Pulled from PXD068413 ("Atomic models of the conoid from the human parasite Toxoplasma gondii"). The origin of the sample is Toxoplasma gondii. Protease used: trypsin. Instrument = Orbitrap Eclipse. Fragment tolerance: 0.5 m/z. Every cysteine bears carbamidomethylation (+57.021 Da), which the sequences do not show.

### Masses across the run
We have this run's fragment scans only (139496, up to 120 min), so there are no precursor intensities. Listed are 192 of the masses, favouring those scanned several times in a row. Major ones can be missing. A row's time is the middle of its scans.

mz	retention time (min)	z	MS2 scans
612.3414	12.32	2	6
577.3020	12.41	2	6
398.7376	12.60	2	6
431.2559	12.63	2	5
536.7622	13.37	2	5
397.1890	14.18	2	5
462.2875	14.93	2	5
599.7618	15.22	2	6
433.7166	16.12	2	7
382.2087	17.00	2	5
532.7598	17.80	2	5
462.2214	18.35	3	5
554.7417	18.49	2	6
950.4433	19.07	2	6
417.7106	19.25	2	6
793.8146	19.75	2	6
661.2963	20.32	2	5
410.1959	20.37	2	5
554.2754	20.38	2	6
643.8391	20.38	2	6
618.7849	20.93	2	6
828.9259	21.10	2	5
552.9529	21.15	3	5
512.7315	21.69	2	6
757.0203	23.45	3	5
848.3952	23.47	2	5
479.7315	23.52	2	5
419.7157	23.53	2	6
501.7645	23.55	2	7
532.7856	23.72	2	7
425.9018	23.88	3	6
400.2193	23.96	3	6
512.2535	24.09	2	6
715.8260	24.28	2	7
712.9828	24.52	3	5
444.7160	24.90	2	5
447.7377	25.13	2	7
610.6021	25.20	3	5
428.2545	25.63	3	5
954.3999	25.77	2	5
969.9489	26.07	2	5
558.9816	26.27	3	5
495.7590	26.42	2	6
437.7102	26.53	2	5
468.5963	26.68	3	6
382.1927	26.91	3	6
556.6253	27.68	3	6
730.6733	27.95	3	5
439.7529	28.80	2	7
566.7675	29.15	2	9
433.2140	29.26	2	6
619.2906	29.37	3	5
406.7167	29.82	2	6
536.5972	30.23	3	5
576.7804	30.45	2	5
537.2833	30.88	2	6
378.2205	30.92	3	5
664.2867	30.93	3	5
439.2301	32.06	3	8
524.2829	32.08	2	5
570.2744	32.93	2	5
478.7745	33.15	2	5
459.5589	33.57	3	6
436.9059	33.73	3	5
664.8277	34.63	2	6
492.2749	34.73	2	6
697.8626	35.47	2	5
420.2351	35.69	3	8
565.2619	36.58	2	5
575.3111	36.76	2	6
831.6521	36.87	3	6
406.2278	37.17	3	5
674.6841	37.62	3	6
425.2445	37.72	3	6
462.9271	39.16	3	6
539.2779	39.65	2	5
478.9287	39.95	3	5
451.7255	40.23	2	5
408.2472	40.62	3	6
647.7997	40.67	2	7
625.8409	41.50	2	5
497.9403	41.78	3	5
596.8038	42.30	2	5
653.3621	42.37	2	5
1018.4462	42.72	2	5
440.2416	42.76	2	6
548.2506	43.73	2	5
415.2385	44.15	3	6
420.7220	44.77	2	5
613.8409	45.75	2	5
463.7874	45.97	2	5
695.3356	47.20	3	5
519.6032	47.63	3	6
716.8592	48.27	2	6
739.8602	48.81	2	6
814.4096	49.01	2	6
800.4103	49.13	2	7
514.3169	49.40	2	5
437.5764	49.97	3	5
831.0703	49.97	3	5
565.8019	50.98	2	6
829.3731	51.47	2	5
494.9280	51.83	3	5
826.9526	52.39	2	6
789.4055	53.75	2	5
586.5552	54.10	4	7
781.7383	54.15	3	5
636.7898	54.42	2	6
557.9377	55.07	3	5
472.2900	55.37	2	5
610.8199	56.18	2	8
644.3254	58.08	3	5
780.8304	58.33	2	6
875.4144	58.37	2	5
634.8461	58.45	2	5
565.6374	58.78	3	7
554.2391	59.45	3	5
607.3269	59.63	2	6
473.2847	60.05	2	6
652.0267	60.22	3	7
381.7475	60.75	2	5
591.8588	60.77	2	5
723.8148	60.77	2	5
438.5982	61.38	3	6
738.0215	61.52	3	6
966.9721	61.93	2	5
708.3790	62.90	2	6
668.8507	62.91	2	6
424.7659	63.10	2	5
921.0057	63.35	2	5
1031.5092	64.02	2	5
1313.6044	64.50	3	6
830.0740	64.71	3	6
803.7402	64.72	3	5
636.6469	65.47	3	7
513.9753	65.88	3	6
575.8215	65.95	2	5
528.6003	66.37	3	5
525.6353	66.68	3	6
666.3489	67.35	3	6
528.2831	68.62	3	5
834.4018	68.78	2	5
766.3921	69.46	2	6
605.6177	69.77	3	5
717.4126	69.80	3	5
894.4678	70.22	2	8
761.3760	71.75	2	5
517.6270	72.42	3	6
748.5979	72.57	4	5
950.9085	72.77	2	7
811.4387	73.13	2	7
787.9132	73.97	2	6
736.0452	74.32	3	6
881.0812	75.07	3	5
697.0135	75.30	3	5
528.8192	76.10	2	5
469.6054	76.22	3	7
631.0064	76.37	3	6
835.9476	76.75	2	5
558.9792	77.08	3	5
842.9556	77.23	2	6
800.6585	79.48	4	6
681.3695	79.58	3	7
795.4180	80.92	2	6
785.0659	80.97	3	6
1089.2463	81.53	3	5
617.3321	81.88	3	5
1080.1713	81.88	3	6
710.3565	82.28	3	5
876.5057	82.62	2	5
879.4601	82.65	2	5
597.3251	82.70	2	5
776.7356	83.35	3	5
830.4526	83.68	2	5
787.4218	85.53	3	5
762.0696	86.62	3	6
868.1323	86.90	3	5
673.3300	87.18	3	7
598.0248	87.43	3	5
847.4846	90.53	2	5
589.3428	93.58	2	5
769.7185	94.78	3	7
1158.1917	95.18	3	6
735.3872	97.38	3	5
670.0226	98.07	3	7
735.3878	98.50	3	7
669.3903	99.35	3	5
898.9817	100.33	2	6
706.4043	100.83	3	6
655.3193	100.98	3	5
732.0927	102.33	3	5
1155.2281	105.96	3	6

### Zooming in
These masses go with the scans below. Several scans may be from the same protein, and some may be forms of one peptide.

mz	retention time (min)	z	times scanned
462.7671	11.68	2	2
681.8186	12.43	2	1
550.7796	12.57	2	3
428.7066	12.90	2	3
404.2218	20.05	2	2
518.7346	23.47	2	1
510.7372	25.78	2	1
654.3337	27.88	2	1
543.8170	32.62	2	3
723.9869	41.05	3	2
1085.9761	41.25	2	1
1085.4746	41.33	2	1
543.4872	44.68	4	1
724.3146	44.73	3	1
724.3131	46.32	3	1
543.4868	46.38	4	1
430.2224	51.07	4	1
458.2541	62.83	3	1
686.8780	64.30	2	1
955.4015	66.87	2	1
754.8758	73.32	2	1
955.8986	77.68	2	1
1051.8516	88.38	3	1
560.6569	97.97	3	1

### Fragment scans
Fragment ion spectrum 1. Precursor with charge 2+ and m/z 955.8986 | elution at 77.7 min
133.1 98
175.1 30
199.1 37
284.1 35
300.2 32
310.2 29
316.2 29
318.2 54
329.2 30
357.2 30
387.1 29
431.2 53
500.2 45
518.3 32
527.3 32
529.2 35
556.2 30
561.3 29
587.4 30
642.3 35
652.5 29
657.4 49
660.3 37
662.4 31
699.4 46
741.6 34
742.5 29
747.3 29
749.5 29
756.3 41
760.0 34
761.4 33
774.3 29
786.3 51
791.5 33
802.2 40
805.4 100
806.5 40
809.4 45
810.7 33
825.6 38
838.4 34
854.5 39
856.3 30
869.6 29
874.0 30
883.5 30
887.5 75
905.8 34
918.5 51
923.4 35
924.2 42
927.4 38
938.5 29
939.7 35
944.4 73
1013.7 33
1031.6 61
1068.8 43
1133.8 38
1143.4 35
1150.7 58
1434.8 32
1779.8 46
Candidate: N(deam)SDLSSGFASGPGEQDDNI
Estimated confidence: 95%
Other contenders: none
Matched peaks: 175.1 a2, 300.2 b3-H2O, 318.2 b3, 431.2 b4, 500.2 b5-H2O, 518.3 b5, 587.4 b6-H2O or y5-NH3, 662.4 b7, 791.5 b8-H2O, 809.4 b8, 887.5 y8, 944.4 y9, 1031.6 y10, 1779.8 b18

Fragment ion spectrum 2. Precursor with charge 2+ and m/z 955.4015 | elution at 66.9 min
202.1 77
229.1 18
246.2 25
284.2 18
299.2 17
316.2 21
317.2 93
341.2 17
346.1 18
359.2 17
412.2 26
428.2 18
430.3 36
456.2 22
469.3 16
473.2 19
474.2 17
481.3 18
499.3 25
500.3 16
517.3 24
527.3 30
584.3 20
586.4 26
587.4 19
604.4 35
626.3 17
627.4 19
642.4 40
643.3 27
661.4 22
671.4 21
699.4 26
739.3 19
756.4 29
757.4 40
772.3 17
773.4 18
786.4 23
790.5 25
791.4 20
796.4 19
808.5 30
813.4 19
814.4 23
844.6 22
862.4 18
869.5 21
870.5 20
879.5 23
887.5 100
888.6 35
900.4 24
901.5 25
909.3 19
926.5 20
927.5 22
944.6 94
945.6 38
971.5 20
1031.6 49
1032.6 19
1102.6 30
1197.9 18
Relative to scan 1, the neutral mass is about 0.99 Da lighter. Shared peaks include that scan's y8, y9 and y10.
Candidate: NSDLSSGFASGPGEQDDNI
Estimated confidence: 90%
Other contenders: none
Matched peaks: 202.1 b2, 246.2 y2, 299.2 b3-H2O, 317.2 b3, 412.2 b4-H2O, 430.3 b4, 499.3 b5-H2O, 517.3 b5, 586.4 b6-H2O or y5-H2O, 604.4 y5 or b6, 661.4 b7, 773.4 y7-NH3, 790.5 y7 or b8-H2O, 808.5 b8, 862.4 b9-NH3, 869.5 y8-H2O, 879.5 b9, 887.5 y8, 888.6 y8+i, 927.5 y9-NH3, 944.6 y9, 945.6 y9+i, 1031.6 y10, 1032.6 y10+i, 1102.6 y11

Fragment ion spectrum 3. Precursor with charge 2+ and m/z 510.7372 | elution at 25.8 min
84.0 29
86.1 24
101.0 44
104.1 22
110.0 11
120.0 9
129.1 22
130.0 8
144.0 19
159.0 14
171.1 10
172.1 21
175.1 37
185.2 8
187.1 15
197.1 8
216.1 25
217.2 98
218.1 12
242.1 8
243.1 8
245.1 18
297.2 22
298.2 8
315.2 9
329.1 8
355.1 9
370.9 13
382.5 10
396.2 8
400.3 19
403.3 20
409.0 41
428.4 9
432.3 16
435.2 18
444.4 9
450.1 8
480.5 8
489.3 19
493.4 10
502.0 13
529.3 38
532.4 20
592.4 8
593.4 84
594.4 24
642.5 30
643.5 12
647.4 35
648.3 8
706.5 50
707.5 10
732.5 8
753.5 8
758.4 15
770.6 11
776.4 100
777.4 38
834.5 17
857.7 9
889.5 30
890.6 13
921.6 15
Candidate: MLEDEVER
Estimated confidence: 99%
Other contenders: none
Matched peaks: 86.1 immonium L/I, 175.1 y1, 217.2 a2, 245.1 b2, 403.3 y3, 489.3 b4, 502.0 prec-H2O²⁺, 532.4 y4, 647.4 y5, 648.3 y5+i, 758.4 y6-H2O, 776.4 y6, 777.4 y6+i, 889.5 y7, 890.6 y7+i

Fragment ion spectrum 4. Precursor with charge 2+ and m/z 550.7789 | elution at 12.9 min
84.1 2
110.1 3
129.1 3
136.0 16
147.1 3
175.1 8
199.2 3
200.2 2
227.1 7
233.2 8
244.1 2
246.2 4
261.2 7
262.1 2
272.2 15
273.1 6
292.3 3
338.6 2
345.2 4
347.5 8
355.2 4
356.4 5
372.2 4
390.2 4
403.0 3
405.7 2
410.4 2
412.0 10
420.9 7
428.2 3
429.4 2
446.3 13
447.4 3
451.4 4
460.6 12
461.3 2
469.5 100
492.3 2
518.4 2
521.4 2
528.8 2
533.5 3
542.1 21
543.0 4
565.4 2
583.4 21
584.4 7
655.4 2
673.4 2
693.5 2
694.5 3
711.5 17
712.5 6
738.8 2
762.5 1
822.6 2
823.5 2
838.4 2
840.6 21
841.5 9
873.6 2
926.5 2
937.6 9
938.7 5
Candidate: YPEQHTVAR
Estimated confidence: 99%
Other contenders: none
Matched peaks: 110.1 immonium H, 175.1 y1, 233.2 a2, 246.2 y2, 261.2 b2, 292.3 y5²⁺, 345.2 y3, 347.5 y6-H2O²⁺, 356.4 y6²⁺, 372.2 b3-H2O, 390.2 b3, 412.0 y7-H2O²⁺, 420.9 y7²⁺, 446.3 y4, 447.4 y4+i, 460.6 y8-H2O²⁺, 469.5 y8²⁺, 518.4 b4, 542.1 prec-H2O²⁺, 583.4 y5, 584.4 y5+i, 694.5 y6-NH3, 711.5 y6, 712.5 y6+i, 823.5 y7-NH3, 840.6 y7, 841.5 y7+i, 926.5 b8, 937.6 y8, 938.7 y8+i

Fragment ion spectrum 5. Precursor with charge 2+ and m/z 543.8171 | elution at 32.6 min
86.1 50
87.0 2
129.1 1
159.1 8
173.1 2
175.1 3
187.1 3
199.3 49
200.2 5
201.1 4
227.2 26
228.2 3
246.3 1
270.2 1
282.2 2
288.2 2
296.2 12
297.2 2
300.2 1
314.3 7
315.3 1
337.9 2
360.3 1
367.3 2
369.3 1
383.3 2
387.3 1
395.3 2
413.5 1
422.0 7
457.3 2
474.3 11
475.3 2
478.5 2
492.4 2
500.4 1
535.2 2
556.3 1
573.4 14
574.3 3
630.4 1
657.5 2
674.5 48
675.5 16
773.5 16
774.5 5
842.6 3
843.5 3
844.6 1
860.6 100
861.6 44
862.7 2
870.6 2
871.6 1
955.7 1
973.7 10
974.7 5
Candidate: ILSVTVNNAR
Estimated confidence: 99%
Other contenders: none
Matched peaks: 175.1 y1, 199.3 a2, 227.2 b2, 296.2 b3-H2O, 314.3 b3, 337.9 y6²⁺, 360.3 y3, 474.3 y4, 475.3 y4+i, 478.5 y9-H2O²⁺, 573.4 y5, 574.3 y5+i, 657.5 y6-NH3, 674.5 y6, 675.5 y6+i, 773.5 y7, 774.5 y7+i, 842.6 y8-H2O, 843.5 y8-NH3, 844.6 y8-NH3+i, 860.6 y8, 861.6 y8+i, 973.7 y9, 974.7 y9+i

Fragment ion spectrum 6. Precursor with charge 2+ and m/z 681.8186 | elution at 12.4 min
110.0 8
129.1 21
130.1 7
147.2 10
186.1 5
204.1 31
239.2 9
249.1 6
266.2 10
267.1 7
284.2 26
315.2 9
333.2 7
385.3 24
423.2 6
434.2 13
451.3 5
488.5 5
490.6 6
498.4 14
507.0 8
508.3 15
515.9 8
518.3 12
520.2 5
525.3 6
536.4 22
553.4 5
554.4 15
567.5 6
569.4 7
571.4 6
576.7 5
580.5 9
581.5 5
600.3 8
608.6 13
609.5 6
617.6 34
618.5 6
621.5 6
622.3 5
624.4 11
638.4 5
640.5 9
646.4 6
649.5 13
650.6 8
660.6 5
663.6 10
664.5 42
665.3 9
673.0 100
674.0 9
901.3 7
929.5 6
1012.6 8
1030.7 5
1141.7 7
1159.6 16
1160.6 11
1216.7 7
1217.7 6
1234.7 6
Candidate: EHERETFTEGK
Estimated confidence: 99%
Other contenders: none
Matched peaks: 110.0 immonium H, 129.1 y1-H2O, 147.2 y1, 186.1 y2-H2O, 204.1 y2, 239.2 a2, 249.1 b2-H2O, 315.2 y3-H2O, 333.2 y3, 434.2 y4, 580.5 b9²⁺, 617.6 y10²⁺, 673.0 prec-H2O²⁺, 929.5 b7, 1012.6 b8-H2O, 1030.7 b8, 1141.7 b9-H2O, 1159.6 b9, 1160.6 b9+i

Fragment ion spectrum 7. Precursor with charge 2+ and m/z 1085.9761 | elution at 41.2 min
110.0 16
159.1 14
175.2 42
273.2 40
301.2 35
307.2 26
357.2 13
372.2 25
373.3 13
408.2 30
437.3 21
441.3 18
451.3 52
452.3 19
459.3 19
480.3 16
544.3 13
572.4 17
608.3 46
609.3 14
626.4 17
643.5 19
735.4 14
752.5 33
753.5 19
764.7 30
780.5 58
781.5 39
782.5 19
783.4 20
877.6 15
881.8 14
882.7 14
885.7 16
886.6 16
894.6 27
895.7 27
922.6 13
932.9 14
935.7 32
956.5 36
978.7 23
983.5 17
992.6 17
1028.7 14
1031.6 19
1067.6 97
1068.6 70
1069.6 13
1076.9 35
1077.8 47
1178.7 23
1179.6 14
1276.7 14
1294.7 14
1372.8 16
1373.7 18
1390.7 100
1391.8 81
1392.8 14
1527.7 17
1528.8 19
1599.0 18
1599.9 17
Candidate: NWTGIAHPDFHNGDAETCK with an M+1 precursor
Estimated confidence: 98%
Other contenders: none
Matched peaks: 110.0 immonium H, 159.1 immonium W, 273.2 a2, 301.2 b2, 307.2 y2, 408.2 y3, 441.3 b4-H2O, 459.3 b4, 544.3 a5, 572.4 b5, 608.3 y5, 609.3 y5+i, 626.4 b6-NH3, 643.5 b6, 752.5 a7, 764.7 y13²⁺, 780.5 b7 or y7, 877.6 b8, 894.6 y8, 935.7 y17²⁺, 992.6 b9, 1028.7 y18²⁺, 1031.6 y9, 1076.9 prec-H2O²⁺, 1178.7 y10, 1179.6 y10+i, 1276.7 b11, 1372.8 b12-H2O, 1373.7 b12-NH3, 1390.7 y12, 1391.8 y12+i, 1527.7 y13, 1528.8 y13+i

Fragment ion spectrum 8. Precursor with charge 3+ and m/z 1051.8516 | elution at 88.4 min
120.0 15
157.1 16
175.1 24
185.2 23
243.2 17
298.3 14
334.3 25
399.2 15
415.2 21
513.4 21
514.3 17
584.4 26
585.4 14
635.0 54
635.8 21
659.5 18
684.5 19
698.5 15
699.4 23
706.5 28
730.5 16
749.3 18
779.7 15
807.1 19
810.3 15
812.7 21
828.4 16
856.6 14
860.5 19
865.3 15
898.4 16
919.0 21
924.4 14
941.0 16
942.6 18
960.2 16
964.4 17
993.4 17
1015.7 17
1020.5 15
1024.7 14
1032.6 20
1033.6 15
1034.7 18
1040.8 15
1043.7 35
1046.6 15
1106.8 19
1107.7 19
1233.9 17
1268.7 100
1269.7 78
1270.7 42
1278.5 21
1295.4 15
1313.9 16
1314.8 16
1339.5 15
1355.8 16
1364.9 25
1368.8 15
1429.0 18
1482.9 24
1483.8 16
Candidate: LALETADEVVSVTETIDVPQACIADNHSR
Estimated confidence: 99%
Other contenders: none
Matched peaks: 175.1 y1, 185.2 b2, 298.3 b3, 399.2 y3, 513.4 y4, 635.0 y11²⁺, 684.5 y12²⁺, 699.4 y6, 812.7 y7, 942.6 b9, 964.4 y17²⁺, 1043.7 y9, 1106.8 y20²⁺, 1268.7 y11, 1269.7 y11+i, 1278.5 y23²⁺, 1313.9 y24²⁺, 1429.0 y26²⁺, 1482.9 y13, 1483.8 y13+i

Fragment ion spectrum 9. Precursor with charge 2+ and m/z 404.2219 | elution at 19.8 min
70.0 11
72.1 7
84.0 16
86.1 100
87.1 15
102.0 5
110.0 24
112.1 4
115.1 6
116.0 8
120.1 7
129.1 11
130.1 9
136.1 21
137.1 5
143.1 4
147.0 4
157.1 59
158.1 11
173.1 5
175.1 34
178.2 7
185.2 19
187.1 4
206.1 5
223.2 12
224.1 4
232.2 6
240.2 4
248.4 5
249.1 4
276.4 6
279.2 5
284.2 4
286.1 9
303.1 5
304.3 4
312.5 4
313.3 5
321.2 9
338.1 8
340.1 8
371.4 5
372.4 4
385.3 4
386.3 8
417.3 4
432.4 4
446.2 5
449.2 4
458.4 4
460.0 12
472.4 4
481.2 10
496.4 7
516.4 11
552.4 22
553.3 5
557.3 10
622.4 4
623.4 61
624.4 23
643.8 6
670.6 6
Candidate: unidentified

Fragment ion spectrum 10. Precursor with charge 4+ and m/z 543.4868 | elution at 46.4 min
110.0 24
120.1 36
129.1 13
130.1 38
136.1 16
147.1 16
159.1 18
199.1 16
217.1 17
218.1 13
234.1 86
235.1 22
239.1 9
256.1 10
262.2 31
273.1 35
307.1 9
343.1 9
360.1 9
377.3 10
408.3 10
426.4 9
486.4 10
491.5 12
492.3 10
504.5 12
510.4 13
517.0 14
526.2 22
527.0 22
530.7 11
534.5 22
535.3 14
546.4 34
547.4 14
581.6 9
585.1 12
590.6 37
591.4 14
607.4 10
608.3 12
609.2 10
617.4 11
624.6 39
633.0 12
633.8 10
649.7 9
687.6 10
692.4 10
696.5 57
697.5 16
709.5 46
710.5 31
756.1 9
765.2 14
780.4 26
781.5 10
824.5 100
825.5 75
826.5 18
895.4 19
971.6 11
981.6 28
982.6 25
Candidate: NWTGIAHPDFHN(deam)GDAETCK
Estimated confidence: 95%
Other contenders: none
Matched peaks: 110.0 immonium H, 120.1 immonium F, 147.1 y1, 159.1 immonium W, 273.1 a2, 307.1 y2, 408.3 y3, 517.0 y9²⁺, 590.6 y10²⁺, 608.3 y5, 624.6 y17³⁺, 696.5 y12²⁺ or b12²⁺, 765.2 y13²⁺, 780.4 y7 or b7, 895.4 y8

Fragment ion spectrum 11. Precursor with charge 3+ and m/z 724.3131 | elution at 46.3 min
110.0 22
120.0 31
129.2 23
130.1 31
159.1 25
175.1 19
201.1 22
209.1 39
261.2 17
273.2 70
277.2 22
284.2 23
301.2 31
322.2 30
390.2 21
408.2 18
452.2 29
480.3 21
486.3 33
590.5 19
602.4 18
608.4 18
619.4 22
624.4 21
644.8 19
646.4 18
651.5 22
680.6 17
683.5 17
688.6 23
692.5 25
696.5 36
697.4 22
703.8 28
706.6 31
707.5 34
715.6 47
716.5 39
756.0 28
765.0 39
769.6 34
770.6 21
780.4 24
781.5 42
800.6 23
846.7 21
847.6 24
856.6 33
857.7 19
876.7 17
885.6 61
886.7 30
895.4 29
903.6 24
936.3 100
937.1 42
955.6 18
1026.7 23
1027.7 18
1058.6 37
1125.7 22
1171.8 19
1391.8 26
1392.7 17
Same neutral mass as scan 10, in a different charge state and at about the same time. The peaks in common include scan 10's y3, y5, y8, y10²⁺, y13²⁺ and y17³⁺.
Candidate: NWTGIAHPDFHN(deam)GDAETCK
Estimated confidence: 75%
Other contenders: none
Matched peaks: 110.0 immonium H, 120.0 immonium F, 129.2 y1-H2O, 159.1 immonium W, 273.2 a2, 284.2 b2-NH3, 301.2 b2, 390.2 y3-H2O, 408.2 y3, 590.5 y10²⁺, 608.4 y5, 624.4 y17³⁺, 696.5 y12²⁺ or b12²⁺, 756.0 y13-H2O²⁺, 765.0 y13²⁺, 780.4 y7 or b7, 800.6 y14²⁺, 856.6 y15²⁺, 885.6 y16²⁺, 895.4 y8, 936.3 y17²⁺, 1391.8 b12 or y12

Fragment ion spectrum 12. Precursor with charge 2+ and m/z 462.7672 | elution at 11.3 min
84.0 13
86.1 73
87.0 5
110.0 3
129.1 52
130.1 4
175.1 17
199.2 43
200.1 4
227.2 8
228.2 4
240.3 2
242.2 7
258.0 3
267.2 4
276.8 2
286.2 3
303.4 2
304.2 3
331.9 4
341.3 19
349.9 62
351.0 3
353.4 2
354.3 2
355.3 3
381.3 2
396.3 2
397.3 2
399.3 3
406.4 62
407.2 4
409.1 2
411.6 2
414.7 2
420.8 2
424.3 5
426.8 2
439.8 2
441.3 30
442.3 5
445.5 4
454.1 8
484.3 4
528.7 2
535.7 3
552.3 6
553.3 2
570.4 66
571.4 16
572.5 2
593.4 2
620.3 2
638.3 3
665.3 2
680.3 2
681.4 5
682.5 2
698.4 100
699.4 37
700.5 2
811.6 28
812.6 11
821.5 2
Candidate: ILKEHER
Estimated confidence: 90%
Other contenders: none
Matched peaks: 110.0 immonium H, 175.1 y1, 199.2 a2, 227.2 b2, 304.2 y2, 349.9 y5²⁺, 355.3 b3, 406.4 y6²⁺, 424.3 y3-NH3, 441.3 y3, 442.3 y3+i, 454.1 prec-H2O²⁺, 484.3 b4, 552.3 y4-H2O, 570.4 y4, 571.4 y4+i, 681.4 y5-NH3, 682.5 y5-NH3+i, 698.4 y5, 699.4 y5+i, 811.6 y6, 812.6 y6+i

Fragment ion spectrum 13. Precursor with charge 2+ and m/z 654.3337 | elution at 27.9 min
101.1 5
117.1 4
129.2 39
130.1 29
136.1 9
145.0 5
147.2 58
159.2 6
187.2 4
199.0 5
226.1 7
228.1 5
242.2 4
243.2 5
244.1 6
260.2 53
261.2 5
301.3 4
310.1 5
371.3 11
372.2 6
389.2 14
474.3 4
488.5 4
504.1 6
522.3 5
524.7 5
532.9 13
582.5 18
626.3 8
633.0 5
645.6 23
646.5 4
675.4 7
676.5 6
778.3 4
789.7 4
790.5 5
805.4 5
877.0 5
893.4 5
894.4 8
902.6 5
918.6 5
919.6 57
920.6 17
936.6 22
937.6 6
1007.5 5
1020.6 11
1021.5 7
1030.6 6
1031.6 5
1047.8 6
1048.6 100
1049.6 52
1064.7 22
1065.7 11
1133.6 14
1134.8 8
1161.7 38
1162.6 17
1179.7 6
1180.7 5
Candidate: GSVQFREDELK
Estimated confidence: 99%
Other contenders: none
Matched peaks: 117.1 a2, 129.2 y1-H2O, 147.2 y1, 242.2 y2-H2O, 243.2 y2-NH3, 244.1 b3, 260.2 y2, 371.3 y3-H2O, 389.2 y3, 532.9 y8²⁺, 582.5 y9²⁺, 626.3 y10²⁺, 645.6 prec-H2O²⁺, 675.4 b6, 902.6 b8-NH3, 918.6 y7-H2O, 919.6 b8, 920.6 b8+i, 936.6 y7, 937.6 y7+i, 1020.6 a9, 1030.6 b9-H2O, 1048.6 b9, 1049.6 b9+i, 1064.7 y8, 1065.7 y8+i, 1133.6 a10, 1161.7 b10, 1162.6 b10+i

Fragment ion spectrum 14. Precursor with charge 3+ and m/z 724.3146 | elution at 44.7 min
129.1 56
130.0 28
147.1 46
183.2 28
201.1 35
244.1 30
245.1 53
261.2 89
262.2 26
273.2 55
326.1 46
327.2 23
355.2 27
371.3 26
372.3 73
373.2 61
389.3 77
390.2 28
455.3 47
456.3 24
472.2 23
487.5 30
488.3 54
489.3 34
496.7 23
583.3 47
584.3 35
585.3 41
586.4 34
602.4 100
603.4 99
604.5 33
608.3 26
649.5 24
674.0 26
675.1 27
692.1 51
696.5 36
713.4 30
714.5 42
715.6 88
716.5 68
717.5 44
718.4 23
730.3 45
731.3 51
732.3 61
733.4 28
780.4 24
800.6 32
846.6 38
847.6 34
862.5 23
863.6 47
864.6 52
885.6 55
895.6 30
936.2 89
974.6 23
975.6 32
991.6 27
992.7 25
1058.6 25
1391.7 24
Same neutral mass as scan 10, at another charge, but 2 min earlier. Shared peaks include that scan's y1, y5 and y8.
Candidate: NWTGIAHPDFHN(deam)GDAETCK
Estimated confidence: 90%
Other contenders: none
Matched peaks: 129.1 y1-H2O, 147.1 y1, 273.2 a2, 496.7 b9²⁺, 608.3 y5, 696.5 y12²⁺ or b12²⁺, 780.4 b7 or y7, 800.6 y14²⁺, 885.6 y16²⁺, 895.6 y8, 936.2 y17²⁺, 974.6 b9-H2O, 1391.7 b12 or y12

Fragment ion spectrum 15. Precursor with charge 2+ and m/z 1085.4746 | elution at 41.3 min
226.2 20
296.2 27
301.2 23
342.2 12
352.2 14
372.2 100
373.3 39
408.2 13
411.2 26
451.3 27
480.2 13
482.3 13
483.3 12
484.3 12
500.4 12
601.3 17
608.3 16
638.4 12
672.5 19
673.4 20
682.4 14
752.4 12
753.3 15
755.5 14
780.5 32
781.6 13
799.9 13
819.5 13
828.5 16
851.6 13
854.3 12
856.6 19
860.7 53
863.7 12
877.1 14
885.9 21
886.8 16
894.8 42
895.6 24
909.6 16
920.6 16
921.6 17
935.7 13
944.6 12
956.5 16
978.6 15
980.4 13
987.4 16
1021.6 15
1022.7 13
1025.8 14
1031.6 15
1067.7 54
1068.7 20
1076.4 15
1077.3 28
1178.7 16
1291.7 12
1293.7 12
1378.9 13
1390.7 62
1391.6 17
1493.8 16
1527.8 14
Candidate: NWTGIAHPDFHNGDAETCK
Estimated confidence: 99%
Other contenders: none
Matched peaks: 301.2 b2, 608.3 y5, 752.4 a7, 780.5 y7 or b7, 799.9 y14²⁺, 856.6 y15²⁺, 935.7 y17²⁺, 1031.6 y9, 1178.7 y10, 1293.7 y11, 1390.7 y12, 1391.6 y12+i, 1527.8 y13

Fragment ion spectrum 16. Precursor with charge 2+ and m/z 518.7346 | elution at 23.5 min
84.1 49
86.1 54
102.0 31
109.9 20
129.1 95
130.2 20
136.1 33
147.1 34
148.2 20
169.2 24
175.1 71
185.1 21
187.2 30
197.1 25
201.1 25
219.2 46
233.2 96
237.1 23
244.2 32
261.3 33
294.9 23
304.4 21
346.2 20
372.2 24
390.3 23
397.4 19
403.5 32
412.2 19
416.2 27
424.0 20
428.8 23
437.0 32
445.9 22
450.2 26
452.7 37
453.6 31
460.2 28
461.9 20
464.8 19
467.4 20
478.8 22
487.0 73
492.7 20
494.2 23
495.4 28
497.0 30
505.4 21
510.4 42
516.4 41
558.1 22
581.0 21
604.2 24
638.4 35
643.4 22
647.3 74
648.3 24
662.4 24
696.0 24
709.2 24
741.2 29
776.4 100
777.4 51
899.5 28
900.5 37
Against scan 3, the neutral mass is about 15.99 Da heavier. The peaks in common include that scan's y1, y3, y5 and y6. Shifted by that mass: scan 3's b2 to 261.3, b4 to 505.4.
Candidate: M(ox)LEDEVER
Estimated confidence: 99%
Other contenders: none
Matched peaks: 86.1 immonium L/I, 175.1 y1, 233.2 a2, 261.3 b2, 304.4 y2, 372.2 b3-H2O, 390.3 b3, 403.5 y3, 505.4 b4, 647.3 y5, 648.3 y5+i, 776.4 y6, 777.4 y6+i

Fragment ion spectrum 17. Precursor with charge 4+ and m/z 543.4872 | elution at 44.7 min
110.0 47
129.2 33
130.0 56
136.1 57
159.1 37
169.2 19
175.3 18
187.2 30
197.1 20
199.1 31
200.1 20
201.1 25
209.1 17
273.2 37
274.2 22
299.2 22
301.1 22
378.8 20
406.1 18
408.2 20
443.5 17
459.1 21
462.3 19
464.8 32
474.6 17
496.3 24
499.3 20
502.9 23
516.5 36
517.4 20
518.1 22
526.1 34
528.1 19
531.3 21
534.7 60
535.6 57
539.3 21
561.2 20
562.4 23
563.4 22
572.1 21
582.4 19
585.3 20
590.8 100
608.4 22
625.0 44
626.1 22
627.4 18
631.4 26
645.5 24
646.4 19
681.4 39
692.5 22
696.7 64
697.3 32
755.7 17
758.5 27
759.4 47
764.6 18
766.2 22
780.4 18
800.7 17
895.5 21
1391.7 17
The same precursor as scan 10, but 2 min earlier. Shared peaks include that scan's y3, y5 and y8.
Candidate: NWTGIAHPDFHN(deam)GDAETCK
Estimated confidence: 95%
Other contenders: none
Matched peaks: 110.0 immonium H, 129.2 y1-H2O, 159.1 immonium W, 273.2 a2, 301.1 b2, 408.2 y3, 459.1 b4, 464.8 y12³⁺ or b12³⁺, 516.5 y9²⁺, 539.3 prec-H2O⁴⁺, 572.1 b5, 608.4 y5, 696.7 b12²⁺ or y12²⁺, 780.4 b7 or y7, 800.7 y14²⁺, 895.5 y8, 1391.7 b12 or y12

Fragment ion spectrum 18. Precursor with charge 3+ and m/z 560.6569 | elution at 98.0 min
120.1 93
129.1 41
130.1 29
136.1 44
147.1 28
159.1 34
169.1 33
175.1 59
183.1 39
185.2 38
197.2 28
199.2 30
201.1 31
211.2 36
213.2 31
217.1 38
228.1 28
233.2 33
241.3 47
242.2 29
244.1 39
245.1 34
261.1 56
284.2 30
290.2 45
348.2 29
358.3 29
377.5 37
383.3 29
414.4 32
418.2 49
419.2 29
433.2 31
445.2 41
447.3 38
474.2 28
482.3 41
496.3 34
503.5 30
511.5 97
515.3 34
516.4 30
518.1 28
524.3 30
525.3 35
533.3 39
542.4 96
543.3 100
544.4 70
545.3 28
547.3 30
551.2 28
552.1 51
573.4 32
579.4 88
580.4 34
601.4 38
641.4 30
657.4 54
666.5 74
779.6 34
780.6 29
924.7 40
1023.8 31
Candidate: M(ox)LSPVIPFLSPPPIR
Estimated confidence: 99%
Other contenders: none
Matched peaks: 120.1 immonium F, 175.1 y1, 233.2 a2, 261.1 b2, 348.2 b3, 445.2 b4, 482.3 y4, 503.5 y9-H2O²⁺, 551.2 b10²⁺, 579.4 y5, 580.4 y5+i, 657.4 b6, 666.5 y6, 779.6 y7

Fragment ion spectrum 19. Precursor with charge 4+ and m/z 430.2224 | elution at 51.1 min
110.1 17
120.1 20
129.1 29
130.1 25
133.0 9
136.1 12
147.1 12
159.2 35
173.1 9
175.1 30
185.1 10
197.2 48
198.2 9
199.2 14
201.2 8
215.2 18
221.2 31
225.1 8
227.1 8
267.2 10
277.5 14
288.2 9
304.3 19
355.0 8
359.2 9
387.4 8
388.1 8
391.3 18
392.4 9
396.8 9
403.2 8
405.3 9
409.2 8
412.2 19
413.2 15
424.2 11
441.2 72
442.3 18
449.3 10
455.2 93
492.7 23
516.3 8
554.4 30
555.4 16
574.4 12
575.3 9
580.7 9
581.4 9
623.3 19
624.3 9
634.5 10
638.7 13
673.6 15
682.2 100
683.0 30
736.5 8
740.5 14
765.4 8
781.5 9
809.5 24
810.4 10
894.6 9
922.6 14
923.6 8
Candidate: EIISDRYTWLHER
Estimated confidence: 99%
Other contenders: none
Matched peaks: 110.1 immonium H, 136.1 immonium Y, 159.2 immonium W, 175.1 y1, 215.2 a2, 221.2 y3²⁺, 225.1 b2-H2O, 304.3 y2, 424.2 y3-NH3, 441.2 y3, 442.3 y3+i, 455.2 y10³⁺, 554.4 y4, 638.7 y9²⁺, 682.2 y10²⁺, 740.5 y5

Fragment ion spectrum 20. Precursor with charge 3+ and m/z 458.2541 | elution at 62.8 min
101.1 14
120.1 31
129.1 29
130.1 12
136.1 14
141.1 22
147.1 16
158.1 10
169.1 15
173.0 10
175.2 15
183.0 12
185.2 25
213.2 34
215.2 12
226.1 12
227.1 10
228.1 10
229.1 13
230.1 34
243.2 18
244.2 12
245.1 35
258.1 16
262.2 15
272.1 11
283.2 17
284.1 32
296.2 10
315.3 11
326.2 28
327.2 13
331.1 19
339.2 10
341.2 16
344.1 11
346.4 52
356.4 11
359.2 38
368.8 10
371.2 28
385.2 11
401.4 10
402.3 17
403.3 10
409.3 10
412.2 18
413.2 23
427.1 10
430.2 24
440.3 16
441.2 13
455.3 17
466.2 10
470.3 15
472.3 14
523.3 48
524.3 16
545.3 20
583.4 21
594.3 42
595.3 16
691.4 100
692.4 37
Candidate: VLLEQVPAGGFDK
Estimated confidence: 99%
Other contenders: none
Matched peaks: 120.1 immonium F, 129.1 y1-H2O, 147.1 y1, 185.2 a2, 213.2 b2, 245.1 y2-NH3, 262.2 y2, 326.2 b3, 346.4 y7²⁺, 409.3 y3, 455.3 b4, 466.2 y4, 523.3 y5, 583.4 b5, 594.3 y6, 595.3 y6+i, 691.4 y7, 692.4 y7+i

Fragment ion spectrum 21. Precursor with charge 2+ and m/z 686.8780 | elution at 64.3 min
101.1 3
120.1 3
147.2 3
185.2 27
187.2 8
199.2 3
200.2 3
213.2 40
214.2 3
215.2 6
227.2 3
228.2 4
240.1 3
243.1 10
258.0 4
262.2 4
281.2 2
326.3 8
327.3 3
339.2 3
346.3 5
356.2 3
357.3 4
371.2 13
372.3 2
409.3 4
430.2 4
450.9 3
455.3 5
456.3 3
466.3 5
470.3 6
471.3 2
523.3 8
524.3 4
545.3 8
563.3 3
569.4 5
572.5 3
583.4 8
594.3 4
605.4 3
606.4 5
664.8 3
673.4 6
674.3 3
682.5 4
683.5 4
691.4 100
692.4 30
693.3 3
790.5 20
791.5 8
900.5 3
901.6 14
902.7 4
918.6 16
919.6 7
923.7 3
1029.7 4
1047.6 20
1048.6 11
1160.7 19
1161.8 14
Same neutral mass as scan 20, in a different charge state. Recurring here: scan 20's y1, y2, y3, y4, y5, y6, y7 and y7²⁺.
Candidate: VLLEQVPAGGFDK
Estimated confidence: 99%
Other contenders: none
Matched peaks: 120.1 immonium F, 147.2 y1, 185.2 a2, 213.2 b2, 262.2 y2, 326.3 b3, 346.3 y7²⁺, 409.3 y3, 455.3 b4, 466.3 y4, 523.3 y5, 583.4 b5, 594.3 y6, 673.4 y7-H2O, 682.5 b6, 691.4 y7, 692.4 y7+i, 790.5 y8, 791.5 y8+i, 900.5 y9-H2O, 901.6 y9-NH3, 902.7 y9-NH3+i, 918.6 y9, 919.6 y9+i, 1047.6 y10, 1048.6 y10+i, 1160.7 y11, 1161.8 y11+i

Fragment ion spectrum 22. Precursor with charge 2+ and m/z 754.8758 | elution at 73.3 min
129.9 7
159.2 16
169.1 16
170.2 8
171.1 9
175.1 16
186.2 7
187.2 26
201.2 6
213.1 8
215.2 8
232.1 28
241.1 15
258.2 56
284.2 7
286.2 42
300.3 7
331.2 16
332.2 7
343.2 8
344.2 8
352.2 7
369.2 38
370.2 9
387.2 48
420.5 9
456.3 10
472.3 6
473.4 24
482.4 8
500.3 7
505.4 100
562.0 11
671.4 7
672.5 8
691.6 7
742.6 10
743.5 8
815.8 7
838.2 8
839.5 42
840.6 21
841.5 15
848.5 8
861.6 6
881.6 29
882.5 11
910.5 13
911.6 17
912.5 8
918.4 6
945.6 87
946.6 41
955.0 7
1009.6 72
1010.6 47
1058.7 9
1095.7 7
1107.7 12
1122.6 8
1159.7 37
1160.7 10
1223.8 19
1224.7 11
Candidate: WVTLPGCM(ox)M(ox)LIR
Estimated confidence: 90%
Other contenders: none
Matched peaks: 175.1 y1, 258.2 a2, 286.2 b2, 369.2 b3-H2O, 370.2 b3-H2O+i, 387.2 b3, 472.3 a4, 482.4 b4-H2O, 500.3 b4, 505.4 y8²⁺, 562.0 y9²⁺, 1009.6 y8, 1010.6 y8+i, 1122.6 y9

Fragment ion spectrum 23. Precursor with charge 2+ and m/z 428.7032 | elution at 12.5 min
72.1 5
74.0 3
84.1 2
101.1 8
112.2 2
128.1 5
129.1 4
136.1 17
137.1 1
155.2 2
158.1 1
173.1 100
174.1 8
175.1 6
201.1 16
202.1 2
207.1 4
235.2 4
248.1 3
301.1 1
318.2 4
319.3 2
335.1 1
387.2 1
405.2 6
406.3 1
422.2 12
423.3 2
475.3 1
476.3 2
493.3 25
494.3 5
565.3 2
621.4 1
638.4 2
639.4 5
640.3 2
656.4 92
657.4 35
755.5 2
Candidate: TVYASCR
Estimated confidence: 99%
Other contenders: none
Matched peaks: 72.1 immonium V, 74.0 a1, 136.1 immonium Y, 173.1 a2, 201.1 b2, 318.2 y2-NH3, 405.2 y3-NH3, 406.3 y3-NH3+i, 422.2 y3, 423.3 y3+i, 493.3 y4, 639.4 y5-NH3, 640.3 y5-NH3+i, 656.4 y5, 657.4 y5+i

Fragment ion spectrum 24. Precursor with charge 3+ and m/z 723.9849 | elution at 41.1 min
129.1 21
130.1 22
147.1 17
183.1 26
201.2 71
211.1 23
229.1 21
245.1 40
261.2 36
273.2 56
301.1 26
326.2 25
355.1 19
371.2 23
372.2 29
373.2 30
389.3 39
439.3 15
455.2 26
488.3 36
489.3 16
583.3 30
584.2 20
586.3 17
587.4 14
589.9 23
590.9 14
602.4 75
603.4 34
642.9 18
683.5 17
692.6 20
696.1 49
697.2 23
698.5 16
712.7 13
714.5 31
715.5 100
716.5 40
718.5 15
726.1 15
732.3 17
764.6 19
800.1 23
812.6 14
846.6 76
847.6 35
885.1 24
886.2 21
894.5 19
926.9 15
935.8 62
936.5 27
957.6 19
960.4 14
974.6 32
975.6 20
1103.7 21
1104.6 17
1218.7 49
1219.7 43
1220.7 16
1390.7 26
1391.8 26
The same neutral mass as scan 15, in a different charge state and at about the same time. Recurring here: scan 15's b2, y14²⁺ and y17²⁺.
Candidate: NWTGIAHPDFHNGDAETCK
Estimated confidence: 99%
Other contenders: none
Matched peaks: 129.1 y1-H2O, 130.1 y1-NH3, 147.1 y1, 273.2 a2, 301.1 b2, 439.3 b8²⁺, 589.9 y10²⁺, 696.1 y12²⁺ or b12²⁺, 715.5 b13-H2O²⁺, 764.6 y13²⁺, 800.1 y14²⁺, 885.1 y16²⁺, 894.5 y8, 935.8 y17²⁺, 1390.7 b12 or y12

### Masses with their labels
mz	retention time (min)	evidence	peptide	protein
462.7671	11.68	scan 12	ILKEHER	Uncharacterized protein (A0A125YJR9)
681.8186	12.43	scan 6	EHERETFTEGK	Uncharacterized protein (A0A125YJR9)
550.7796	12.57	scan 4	YPEQHTVAR	Uncharacterized protein (A0A125YJR9)
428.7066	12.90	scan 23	TVYASCR	Membrane protein, putative (A0A125YLN5)
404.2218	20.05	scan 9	unassigned	-
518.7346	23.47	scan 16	M(ox)LEDEVER	Membrane protein, putative (A0A125YLN5)
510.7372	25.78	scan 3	MLEDEVER	Membrane protein, putative (A0A125YLN5)
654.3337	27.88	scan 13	GSVQFREDELK	Uncharacterized protein (A0A125YJR9)
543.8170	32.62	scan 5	ILSVTVNNAR	Uncharacterized protein (A0A125YJR9)
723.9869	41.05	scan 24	NWTGIAHPDFHNGDAETCK	Uncharacterized protein (A0A125YJR9)
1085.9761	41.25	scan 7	NWTGIAHPDFHNGDAETCK with an M+1 precursor	Uncharacterized protein (A0A125YJR9)
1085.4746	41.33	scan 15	NWTGIAHPDFHNGDAETCK	Uncharacterized protein (A0A125YJR9)
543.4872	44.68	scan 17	NWTGIAHPDFHN(deam)GDAETCK	Uncharacterized protein (A0A125YJR9)
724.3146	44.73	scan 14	NWTGIAHPDFHN(deam)GDAETCK	Uncharacterized protein (A0A125YJR9)
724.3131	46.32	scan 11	NWTGIAHPDFHN(deam)GDAETCK (uncertain)	Uncharacterized protein (A0A125YJR9), if the peptide is right
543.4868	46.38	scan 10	NWTGIAHPDFHN(deam)GDAETCK	Uncharacterized protein (A0A125YJR9)
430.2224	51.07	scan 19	EIISDRYTWLHER	Membrane protein, putative (A0A125YLN5)
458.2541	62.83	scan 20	VLLEQVPAGGFDK	Membrane protein, putative (A0A125YLN5)
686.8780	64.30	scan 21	VLLEQVPAGGFDK	Membrane protein, putative (A0A125YLN5)
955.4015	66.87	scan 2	NSDLSSGFASGPGEQDDNI	Uncharacterized protein (A0A125YJR9)
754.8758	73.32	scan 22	WVTLPGCM(ox)M(ox)LIR	Uncharacterized protein (A0A125YJR9)
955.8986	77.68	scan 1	N(deam)SDLSSGFASGPGEQDDNI	Uncharacterized protein (A0A125YJR9)
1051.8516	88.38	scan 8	LALETADEVVSVTETIDVPQACIADNHSR	Uncharacterized protein (A0A125YJR9)
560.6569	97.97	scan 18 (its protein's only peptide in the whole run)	M(ox)LSPVIPFLSPPPIR	Uncharacterized protein (S8GF67) (rests on one peptide)

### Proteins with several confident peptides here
- Scans 1, 2, 4, 5, 6, 7, 8, 10, 12, 13, 14, 15, 17, 22 and 24: 9 peptides of Uncharacterized protein (TGME49_283540, A0A125YJR9). These scans cover residues 58-66, 94-112, 132-141, 171-199, 243-268, 286-296 and 358-376 of its 376 residues. Scan 11 may belong here too.
- Scans 3, 16, 19, 20, 21 and 23: 4 peptides of Membrane protein, putative (TGME49_225730, A0A125YLN5). These scans cover residues 69-75 and 83-116 of its 128 residues.